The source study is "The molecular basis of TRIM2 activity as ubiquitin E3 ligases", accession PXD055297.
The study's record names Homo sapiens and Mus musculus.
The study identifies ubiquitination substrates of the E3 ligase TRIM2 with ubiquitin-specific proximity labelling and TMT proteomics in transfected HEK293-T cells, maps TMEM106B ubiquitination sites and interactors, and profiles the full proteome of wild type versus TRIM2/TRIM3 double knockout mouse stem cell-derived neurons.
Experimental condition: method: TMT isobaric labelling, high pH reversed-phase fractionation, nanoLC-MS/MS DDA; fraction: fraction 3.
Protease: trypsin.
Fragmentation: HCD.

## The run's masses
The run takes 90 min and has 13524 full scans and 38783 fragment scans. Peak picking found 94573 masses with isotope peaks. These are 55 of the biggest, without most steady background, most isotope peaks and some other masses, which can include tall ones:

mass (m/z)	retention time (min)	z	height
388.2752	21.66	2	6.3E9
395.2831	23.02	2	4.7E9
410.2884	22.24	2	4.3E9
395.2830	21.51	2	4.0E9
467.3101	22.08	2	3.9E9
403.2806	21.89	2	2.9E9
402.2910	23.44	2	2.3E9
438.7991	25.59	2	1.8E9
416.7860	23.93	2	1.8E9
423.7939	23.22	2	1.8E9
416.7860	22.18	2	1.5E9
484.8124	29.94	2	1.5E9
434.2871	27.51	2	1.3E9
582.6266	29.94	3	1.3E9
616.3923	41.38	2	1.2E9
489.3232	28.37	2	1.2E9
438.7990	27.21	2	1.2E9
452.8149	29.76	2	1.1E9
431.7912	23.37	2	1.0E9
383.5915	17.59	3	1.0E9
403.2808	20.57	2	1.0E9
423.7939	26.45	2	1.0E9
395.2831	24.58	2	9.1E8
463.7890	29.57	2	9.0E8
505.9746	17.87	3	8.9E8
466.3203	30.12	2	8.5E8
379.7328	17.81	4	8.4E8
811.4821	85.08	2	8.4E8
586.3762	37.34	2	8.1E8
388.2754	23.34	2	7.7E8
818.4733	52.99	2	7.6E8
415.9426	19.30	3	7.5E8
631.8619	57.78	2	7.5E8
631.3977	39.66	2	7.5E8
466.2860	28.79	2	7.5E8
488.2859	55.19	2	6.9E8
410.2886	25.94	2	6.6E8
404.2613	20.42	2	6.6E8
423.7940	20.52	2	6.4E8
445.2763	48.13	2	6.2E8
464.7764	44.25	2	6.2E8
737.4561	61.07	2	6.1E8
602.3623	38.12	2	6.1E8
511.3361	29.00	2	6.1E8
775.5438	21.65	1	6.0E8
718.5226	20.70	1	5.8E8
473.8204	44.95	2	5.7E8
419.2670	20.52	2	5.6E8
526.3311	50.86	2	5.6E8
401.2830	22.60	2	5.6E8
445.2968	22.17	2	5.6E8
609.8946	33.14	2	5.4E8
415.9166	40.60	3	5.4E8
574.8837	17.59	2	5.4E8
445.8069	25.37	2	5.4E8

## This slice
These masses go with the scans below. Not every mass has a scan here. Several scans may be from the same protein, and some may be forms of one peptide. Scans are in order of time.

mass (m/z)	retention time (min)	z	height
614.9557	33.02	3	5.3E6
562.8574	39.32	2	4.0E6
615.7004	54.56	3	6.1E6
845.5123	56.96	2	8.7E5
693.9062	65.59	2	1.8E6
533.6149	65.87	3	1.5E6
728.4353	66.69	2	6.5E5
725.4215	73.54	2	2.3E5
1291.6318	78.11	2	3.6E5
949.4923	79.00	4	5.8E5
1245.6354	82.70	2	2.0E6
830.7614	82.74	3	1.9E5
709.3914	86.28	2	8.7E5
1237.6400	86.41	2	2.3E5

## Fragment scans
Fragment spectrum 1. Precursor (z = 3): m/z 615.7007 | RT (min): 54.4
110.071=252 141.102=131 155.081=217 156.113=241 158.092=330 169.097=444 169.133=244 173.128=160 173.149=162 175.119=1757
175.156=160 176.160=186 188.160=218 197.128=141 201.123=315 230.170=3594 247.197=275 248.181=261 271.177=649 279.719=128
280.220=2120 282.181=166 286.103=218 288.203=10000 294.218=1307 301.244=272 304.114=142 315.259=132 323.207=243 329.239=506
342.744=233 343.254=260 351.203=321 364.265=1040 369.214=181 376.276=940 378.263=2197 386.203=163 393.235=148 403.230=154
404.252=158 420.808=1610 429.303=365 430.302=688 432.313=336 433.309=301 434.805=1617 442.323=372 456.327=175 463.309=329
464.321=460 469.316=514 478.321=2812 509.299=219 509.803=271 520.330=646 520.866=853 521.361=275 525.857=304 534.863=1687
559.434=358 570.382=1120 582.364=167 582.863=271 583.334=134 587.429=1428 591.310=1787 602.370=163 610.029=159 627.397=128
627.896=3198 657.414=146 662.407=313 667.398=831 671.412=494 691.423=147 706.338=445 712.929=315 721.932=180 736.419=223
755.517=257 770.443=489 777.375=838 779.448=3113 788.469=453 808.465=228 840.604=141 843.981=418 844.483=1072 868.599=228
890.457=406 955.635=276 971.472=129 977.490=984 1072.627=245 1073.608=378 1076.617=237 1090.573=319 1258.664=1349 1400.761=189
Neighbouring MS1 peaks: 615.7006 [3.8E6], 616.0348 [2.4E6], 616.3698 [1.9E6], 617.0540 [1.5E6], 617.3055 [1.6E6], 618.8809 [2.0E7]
Peak assignments:
141.10 → int PA-CO
158.09 → y1-NH3
169.10 → int PA
173.13 → int IS-CO
175.12 → y1
201.12 → int IS
230.17 → tag ion
271.18 → y2-NH3
282.18 → int PAI
286.10 → int DST-H2O
288.20 → y2
294.22 → b1++
304.11 → int DST
342.74 → b2++
369.21 → int PAIS
378.26 → b3++
386.20 → y3-NH3
403.23 → y3
434.81 → b4++
469.32 → b5-H2O++
478.32 → b5++
525.86 → b6-H2O++
534.86 → b6++
559.43 → a1
570.38 → b7++
587.43 → b1
591.31 → y5
610.03 → precursor-NH3+++
627.90 → b8++
662.41 → b9-H2O++
671.41 → b9++
706.34 → y6
712.93 → b10-H2O++
721.93 → b10++
755.52 → b3
770.44 → b11-H2O++
777.38 → y7
779.45 → b11++
840.60 → a4
868.60 → b4
890.46 → y8
955.64 → b5
977.49 → y9
1090.57 → y10
1258.66 → y12
Best match: (tmt)-K(tmt)PAISLADSTDLR [very strong]
Source protein: Striatin-interacting protein 1 (Strip1, Q8C079)

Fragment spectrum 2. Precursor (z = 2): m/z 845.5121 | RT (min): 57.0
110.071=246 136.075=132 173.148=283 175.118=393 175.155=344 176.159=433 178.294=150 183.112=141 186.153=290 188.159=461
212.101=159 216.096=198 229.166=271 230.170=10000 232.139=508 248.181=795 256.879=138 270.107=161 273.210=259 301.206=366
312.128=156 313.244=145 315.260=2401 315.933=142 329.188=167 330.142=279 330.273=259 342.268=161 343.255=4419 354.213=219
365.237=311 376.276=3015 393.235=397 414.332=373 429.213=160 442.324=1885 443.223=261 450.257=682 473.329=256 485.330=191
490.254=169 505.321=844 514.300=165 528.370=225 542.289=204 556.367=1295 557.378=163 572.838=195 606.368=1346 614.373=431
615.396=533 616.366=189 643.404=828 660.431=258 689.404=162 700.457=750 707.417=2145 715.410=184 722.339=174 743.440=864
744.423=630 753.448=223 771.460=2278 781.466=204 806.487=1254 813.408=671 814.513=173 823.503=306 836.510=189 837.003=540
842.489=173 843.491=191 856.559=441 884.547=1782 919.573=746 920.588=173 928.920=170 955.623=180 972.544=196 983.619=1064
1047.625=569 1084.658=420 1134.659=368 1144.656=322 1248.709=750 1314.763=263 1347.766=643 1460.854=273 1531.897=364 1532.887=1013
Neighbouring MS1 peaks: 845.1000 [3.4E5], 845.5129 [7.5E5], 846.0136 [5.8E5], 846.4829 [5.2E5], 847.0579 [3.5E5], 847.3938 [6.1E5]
Peak assignments:
230.17 → tag ion
315.26 → a1
330.14 → int NSQ
343.26 → b1
376.28 → y1
414.33 → a2
429.21 → int VNSQ
442.32 → b2
505.32 → y2
528.37 → a3
556.37 → b3
606.37 → y3
643.40 → b4
689.40 → y4-H2O
707.42 → y4
753.45 → b5-H2O
771.46 → b5
806.49 → y5
836.51 → precursor-H2O++
837.00 → precursor-NH3++
884.55 → b6
919.57 → y6
955.62 → a7
983.62 → b7
1047.63 → y7
1084.66 → b8
1134.66 → y8
1248.71 → y9
1314.76 → b10
1347.77 → y10
Best match: (tmt)-LVNSQLVTTEK(tmt) [very strong]
Source protein: Beta-galactoside alpha-2,6-sialyltransferase 1 (St6gal1, Q64685)

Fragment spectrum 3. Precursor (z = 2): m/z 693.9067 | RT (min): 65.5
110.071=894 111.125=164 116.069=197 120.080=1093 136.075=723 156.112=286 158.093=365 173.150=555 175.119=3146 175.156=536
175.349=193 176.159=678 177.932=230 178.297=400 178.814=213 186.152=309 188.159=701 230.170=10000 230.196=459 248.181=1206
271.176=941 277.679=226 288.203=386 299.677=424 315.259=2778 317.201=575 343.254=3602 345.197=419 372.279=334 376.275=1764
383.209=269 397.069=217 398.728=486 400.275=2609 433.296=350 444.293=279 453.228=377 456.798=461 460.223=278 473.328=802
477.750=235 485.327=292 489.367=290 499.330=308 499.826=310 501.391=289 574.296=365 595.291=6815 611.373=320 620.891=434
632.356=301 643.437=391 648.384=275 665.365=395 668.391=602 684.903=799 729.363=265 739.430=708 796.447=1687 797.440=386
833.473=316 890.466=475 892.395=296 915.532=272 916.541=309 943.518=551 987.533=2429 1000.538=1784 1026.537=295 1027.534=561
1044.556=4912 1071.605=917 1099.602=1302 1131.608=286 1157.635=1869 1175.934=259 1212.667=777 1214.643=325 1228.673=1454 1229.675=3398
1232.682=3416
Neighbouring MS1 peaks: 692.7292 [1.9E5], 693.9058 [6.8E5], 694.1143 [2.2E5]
Peak assignments:
120.08 → imm(F)
158.09 → y1-NH3
175.12 → y1
230.17 → tag ion
271.18 → y2-NH3
288.20 → y2
315.26 → a1
343.25 → b1
372.28 → a2
400.28 → b2
444.29 → y4
611.37 → b5
648.38 → y6
668.39 → b6
684.90 → precursor-H2O++
739.43 → b7
796.45 → b8
943.52 → b9
987.53 → y11
1000.54 → b10
1027.53 → y12-NH3
1044.56 → y12
1099.60 → b11
Best match: (tmt)-LGPGGGAGFGVLR [very strong]
Source protein: PHD finger protein 23 (Phf23, Q8BSN5)

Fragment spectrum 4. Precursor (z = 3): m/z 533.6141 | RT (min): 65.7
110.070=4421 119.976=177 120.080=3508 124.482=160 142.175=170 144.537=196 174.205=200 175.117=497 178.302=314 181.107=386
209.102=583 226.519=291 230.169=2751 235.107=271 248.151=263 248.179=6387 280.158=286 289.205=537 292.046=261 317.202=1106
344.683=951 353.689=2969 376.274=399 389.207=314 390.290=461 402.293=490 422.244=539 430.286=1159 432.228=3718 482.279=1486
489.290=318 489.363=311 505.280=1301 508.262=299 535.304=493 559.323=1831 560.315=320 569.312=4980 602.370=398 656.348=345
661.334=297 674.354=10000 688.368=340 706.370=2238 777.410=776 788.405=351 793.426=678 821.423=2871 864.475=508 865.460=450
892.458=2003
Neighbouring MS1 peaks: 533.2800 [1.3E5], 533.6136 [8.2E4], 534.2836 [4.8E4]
Peak assignments: none
Best match: no confident match

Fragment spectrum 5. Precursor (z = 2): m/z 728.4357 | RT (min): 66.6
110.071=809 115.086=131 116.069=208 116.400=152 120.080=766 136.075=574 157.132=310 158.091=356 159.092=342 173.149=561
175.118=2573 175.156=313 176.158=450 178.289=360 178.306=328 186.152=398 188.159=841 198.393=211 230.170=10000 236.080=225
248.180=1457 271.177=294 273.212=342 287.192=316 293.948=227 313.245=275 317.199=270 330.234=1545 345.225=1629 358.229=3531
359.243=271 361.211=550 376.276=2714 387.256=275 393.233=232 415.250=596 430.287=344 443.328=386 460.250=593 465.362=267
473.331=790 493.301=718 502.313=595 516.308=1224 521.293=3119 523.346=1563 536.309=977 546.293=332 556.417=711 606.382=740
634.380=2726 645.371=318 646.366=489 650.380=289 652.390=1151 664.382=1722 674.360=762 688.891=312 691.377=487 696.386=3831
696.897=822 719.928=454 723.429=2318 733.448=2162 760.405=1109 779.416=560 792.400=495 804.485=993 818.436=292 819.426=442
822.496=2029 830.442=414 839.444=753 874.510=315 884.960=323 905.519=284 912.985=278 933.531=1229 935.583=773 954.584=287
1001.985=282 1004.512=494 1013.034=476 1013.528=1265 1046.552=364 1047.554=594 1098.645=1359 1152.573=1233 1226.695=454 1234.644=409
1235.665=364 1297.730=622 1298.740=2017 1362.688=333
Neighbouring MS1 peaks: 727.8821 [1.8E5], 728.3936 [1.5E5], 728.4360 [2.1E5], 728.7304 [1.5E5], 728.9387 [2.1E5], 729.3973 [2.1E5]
Peak assignments:
120.08 → imm(F)
136.08 → imm(Y)
230.17 → tag ion
330.23 → a1
358.23 → b1
376.28 → y1
493.30 → a2
521.29 → b2
523.35 → y2
606.38 → a3
634.38 → b3
652.39 → y3
719.93 → precursor-NH3++
723.43 → y4
733.45 → b4
804.49 → b5
822.50 → y5
933.53 → b6
935.58 → y6
1098.65 → y7
Best match: (tmt)-QYIVAEFK(tmt) [very strong]
Source protein: Tripartite motif-containing protein 26 (Trim26, Q99PN3)
Further peaks fit a co-eluting peptide: (tmt)-GQMQK(tmt)PFEDASFALR, charge 3, m/z 728.40; its peaks: y1 175.12, y3 359.24, b2 415.25, b3 546.29, y6 664.38, y10 1152.57

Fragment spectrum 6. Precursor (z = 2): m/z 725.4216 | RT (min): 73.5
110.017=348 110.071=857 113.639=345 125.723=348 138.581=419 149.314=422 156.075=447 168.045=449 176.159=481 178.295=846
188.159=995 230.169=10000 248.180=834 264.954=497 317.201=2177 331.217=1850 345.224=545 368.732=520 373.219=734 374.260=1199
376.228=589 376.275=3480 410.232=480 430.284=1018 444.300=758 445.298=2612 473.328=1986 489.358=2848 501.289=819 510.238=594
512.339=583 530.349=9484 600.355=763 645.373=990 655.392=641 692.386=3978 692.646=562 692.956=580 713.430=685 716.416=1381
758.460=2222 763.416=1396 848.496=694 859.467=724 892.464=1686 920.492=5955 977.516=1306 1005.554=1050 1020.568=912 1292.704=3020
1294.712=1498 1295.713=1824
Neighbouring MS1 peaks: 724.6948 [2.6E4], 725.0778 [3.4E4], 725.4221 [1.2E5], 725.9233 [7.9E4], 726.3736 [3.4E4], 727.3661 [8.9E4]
Peak assignments:
230.17 → tag ion
317.20 → b1
376.28 → y1
430.28 → b2
473.33 → y2
512.34 → y3-H2O
530.35 → y3
645.37 → y4
692.39 → b4
716.42 → precursor-H2O++
758.46 → y5
920.49 → b6
977.52 → b7
Best match: (tmt)-SLFDLDGPK(tmt) [very strong]
Source protein: PHD finger protein 23 (Phf23, Q8BSN5)

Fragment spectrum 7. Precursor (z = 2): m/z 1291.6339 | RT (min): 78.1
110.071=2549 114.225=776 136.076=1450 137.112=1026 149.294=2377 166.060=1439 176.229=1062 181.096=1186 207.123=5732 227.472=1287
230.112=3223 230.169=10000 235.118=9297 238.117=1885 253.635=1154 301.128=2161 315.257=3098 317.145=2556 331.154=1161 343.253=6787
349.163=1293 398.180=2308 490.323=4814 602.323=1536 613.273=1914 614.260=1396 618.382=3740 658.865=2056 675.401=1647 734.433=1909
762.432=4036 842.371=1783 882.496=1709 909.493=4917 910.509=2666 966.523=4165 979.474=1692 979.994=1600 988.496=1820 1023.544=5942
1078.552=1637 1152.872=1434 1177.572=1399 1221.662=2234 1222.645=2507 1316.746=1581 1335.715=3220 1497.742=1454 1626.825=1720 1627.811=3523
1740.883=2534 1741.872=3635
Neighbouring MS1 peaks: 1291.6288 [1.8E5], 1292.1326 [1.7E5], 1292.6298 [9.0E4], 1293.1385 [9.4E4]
Peak assignments:
110.07 → imm(H)
136.08 → imm(Y)
207.12 → int PH-CO
230.11 → y2
230.17 → tag ion
235.12 → int PH
301.13 → int HY
315.26 → a1
317.15 → y3
343.25 → b1
349.16 → int NPH
398.18 → int PHY
490.32 → b2
613.27 → int PHYQS
618.38 → b3
675.40 → b4
762.43 → b5
842.37 → y7
909.49 → b6
966.52 → b7
979.47 → b16-NH3++
1023.54 → b8
1221.66 → b10
1626.83 → b13
1740.88 → b14
Best match: (tmt)-IFQGSFGGPTLYENPHYQSPN [very strong]
Source protein: Ribosome biogenesis protein BRX1 homolog (Brix1, Q9DCA5)

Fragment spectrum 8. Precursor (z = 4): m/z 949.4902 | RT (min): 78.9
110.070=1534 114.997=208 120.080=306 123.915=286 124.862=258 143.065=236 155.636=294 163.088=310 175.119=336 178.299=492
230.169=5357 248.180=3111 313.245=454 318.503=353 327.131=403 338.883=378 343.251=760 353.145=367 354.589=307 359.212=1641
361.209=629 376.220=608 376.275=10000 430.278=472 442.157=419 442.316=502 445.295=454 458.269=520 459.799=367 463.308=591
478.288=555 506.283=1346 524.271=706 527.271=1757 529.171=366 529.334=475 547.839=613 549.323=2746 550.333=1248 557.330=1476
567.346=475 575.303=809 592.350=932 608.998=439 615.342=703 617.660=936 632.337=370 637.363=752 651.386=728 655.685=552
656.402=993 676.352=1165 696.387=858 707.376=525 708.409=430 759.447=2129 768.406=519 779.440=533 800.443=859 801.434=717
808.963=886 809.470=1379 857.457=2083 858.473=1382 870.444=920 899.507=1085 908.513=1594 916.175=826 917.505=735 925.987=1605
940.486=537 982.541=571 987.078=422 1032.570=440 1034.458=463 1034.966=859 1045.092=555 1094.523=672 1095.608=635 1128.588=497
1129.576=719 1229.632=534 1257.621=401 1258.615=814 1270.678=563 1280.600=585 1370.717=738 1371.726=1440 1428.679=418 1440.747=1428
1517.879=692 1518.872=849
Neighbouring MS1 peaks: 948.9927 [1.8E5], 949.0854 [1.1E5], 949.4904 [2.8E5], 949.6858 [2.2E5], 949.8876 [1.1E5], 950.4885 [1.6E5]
Peak assignments: none
Best match: unidentified

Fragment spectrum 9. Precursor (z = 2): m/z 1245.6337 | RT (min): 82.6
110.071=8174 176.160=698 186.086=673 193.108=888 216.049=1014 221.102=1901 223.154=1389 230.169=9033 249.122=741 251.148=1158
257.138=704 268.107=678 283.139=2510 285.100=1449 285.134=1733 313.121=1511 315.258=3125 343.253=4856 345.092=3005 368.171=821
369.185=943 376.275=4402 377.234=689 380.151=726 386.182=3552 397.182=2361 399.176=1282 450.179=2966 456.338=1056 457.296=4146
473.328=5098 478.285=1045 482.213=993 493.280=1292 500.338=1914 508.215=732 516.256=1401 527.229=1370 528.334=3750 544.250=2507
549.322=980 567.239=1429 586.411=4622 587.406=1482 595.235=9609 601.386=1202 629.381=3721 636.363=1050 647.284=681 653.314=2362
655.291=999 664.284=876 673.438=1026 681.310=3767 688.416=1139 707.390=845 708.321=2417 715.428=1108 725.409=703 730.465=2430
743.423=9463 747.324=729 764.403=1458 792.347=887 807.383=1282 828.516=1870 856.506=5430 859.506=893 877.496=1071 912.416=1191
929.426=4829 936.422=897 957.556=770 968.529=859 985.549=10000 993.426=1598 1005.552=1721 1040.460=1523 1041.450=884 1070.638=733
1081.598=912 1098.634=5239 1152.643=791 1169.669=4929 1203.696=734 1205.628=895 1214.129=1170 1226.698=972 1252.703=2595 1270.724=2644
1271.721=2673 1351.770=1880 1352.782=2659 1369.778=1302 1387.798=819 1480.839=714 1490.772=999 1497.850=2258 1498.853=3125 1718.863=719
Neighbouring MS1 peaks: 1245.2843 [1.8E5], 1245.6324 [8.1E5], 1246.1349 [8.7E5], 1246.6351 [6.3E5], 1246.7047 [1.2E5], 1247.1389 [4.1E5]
Peak assignments:
110.07 → imm(H)
186.09 → int NA
230.17 → tag ion
249.12 → y2-CH4SO
257.14 → int FH-CO
283.14 → int QPG
285.10 → int HM(ox)
285.13 → int FH
313.12 → y2
315.26 → a1
343.25 → b1
386.18 → y3-CH4SO
397.18 → int PGQN
399.18 → int NFH
450.18 → y3
457.30 → b2
500.34 → a3
528.33 → b3
544.25 → int PGQNF
601.39 → a4
629.38 → b4
681.31 → int PGQNFH
715.43 → a5
725.41 → b5-H2O
743.42 → b5
828.52 → a6
856.51 → b6
929.43 → y8-CH4SO
957.56 → a7
968.53 → b7-NH3
985.55 → b7
993.43 → y8
1070.64 → a8
1081.60 → b8-NH3
1098.63 → b8
1152.64 → b9-NH3
1169.67 → b9
1252.70 → b10-H2O
1270.72 → b10
1271.72 → b10 13C
1351.77 → b11-H2O
1352.78 → b11-H2O 13C
1369.78 → b11
1497.85 → b12
1498.85 → b12 13C
Best match: (tmt)-LNATNIELATVQPGQNFHM(ox)F [very strong]
Source protein: Proteasome subunit alpha type-5 (Psma5, Q9Z2U1)

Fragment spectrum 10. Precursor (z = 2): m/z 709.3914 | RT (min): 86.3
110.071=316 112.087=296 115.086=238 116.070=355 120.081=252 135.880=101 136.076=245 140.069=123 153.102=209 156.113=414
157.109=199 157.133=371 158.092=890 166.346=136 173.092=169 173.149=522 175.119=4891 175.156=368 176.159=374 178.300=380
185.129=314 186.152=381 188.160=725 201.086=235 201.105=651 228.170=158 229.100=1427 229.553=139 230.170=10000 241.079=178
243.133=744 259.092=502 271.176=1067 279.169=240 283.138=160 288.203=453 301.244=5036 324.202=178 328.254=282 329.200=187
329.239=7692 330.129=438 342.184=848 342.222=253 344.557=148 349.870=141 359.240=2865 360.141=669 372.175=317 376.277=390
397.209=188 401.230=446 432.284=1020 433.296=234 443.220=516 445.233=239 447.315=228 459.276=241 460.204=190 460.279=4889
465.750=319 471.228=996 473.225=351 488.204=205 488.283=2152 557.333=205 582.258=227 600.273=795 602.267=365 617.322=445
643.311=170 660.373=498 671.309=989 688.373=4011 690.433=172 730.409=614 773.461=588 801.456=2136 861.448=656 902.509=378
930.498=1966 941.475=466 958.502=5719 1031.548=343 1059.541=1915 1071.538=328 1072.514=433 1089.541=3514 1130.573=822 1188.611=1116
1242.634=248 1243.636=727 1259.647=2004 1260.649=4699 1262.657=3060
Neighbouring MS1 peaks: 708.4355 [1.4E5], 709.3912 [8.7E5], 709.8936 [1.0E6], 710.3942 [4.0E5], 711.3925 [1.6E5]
Peak assignments:
112.09 → imm(R-NH3)
157.11 → y1-H2O
157.13 → int AL-CO
158.09 → y1-NH3
173.09 → int EA-CO
175.12 → y1
185.13 → int AL
201.09 → int EA
201.11 → int MP-CO
229.10 → int MP
230.17 → tag ion
243.13 → int LE
259.09 → int EE
271.18 → y2-NH3
288.20 → y2
301.24 → a1
329.24 → b1
330.13 → int EEA
342.18 → int PML
359.24 → y3
360.14 → int MPM
372.18 → int LEE
432.28 → a2
460.28 → b2
471.23 → int PMLE
473.23 → int MPML
488.28 → y4
557.33 → b3
600.27 → int PMLEE
617.32 → y5
660.37 → a4
671.31 → int PMLEEA
688.37 → b4
730.41 → y6
773.46 → a5
801.46 → b5
861.45 → y7
902.51 → a6
930.50 → b6
941.48 → y8-NH3
958.50 → y8
1031.55 → a7
1059.54 → b7
1071.54 → y9-H2O
1072.51 → y9-NH3
1089.54 → y9
1130.57 → b8
Best match: (tmt)-VMPMLEEALR [very strong]
Source protein: Importin-4 (Ipo4, Q8VI75)

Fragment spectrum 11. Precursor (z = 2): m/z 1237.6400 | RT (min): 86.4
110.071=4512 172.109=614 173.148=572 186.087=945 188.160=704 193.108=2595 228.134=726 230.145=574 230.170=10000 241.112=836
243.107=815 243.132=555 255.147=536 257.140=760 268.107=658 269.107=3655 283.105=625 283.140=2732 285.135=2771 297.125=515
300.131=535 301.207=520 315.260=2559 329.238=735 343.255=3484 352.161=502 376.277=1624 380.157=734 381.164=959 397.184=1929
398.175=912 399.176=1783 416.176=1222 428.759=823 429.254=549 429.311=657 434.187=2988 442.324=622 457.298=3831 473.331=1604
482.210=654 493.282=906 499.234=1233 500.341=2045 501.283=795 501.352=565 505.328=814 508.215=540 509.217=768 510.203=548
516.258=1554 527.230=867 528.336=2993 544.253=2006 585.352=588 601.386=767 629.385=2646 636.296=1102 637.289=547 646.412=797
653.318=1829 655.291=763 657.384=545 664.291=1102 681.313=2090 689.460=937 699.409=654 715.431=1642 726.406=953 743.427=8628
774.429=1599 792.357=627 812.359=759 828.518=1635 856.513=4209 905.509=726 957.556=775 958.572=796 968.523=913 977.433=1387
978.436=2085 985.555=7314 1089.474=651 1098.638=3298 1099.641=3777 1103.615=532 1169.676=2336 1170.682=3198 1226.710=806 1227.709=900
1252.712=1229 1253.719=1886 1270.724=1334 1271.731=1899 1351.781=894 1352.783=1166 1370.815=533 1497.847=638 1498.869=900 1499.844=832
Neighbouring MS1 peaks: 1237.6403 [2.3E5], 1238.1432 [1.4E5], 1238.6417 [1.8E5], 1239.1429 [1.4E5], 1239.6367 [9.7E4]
Relative to scan 9, this peptide measures about 15.99 Da lighter. Recurring here: that scan's b4, b5, b6, b7, b8, b9, b10 and b12. Moved by the same mass: that scan's y2 to 297.13, y3 to 434.19, y8 to 977.43.
Peak assignments:
110.07 → imm(H)
186.09 → int NA
228.13 → int NI
230.17 → tag ion
241.11 → int HM-CO
257.14 → int FH-CO
269.11 → int HM
283.14 → int QPG
285.14 → int FH
297.13 → y2
300.13 → int GQN
315.26 → a1
343.26 → b1
397.18 → int PGQN
399.18 → int NFH
416.18 → y3-H2O
434.19 → y3
457.30 → b2
500.34 → a3
528.34 → b3
544.25 → int PGQNF
601.39 → a4
629.39 → b4
681.31 → int PGQNFH
715.43 → a5
726.41 → b5-NH3
743.43 → b5
828.52 → a6
856.51 → b6
957.56 → a7
968.52 → b7-NH3
977.43 → y8
985.56 → b7
1098.64 → b8
1099.64 → b8 13C
1169.68 → b9
1170.68 → b9 13C
1252.71 → b10-H2O
1253.72 → b10-H2O 13C
1270.72 → b10
1271.73 → b10 13C
1351.78 → b11-H2O
1352.78 → b11-H2O 13C
1497.85 → b12
Best match: (tmt)-LNATNIELATVQPGQNFHMF [very strong]
Source protein: Proteasome subunit alpha type-5 (Psma5, Q9Z2U1)

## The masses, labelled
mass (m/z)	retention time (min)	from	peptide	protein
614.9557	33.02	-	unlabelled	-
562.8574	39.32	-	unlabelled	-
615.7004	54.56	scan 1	(tmt)-K(tmt)PAISLADSTDLR	Strip1
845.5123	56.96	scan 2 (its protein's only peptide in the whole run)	(tmt)-LVNSQLVTTEK(tmt)	St6gal1 (rests on one peptide)
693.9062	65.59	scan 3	(tmt)-LGPGGGAGFGVLR	Phf23
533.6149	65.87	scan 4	unlabelled	-
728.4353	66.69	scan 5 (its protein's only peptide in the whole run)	(tmt)-QYIVAEFK(tmt)	Trim26 (rests on one peptide)
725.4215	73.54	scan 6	(tmt)-SLFDLDGPK(tmt)	Phf23
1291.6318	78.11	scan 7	(tmt)-IFQGSFGGPTLYENPHYQSPN	Brix1
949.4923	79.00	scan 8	unlabelled	-
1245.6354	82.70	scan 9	(tmt)-LNATNIELATVQPGQNFHM(ox)F	Psma5
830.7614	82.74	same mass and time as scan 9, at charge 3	(tmt)-LNATNIELATVQPGQNFHM(ox)F	Psma5
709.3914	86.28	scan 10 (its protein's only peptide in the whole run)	(tmt)-VMPMLEEALR	Ipo4 (rests on one peptide)
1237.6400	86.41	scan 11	(tmt)-LNATNIELATVQPGQNFHMF	Psma5

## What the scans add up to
- Scans 3 and 6: 2 peptides of PHD finger protein 23 (Phf23, Q8BSN5). These scans cover residues 136-144 and 187-199 of its 401 residues.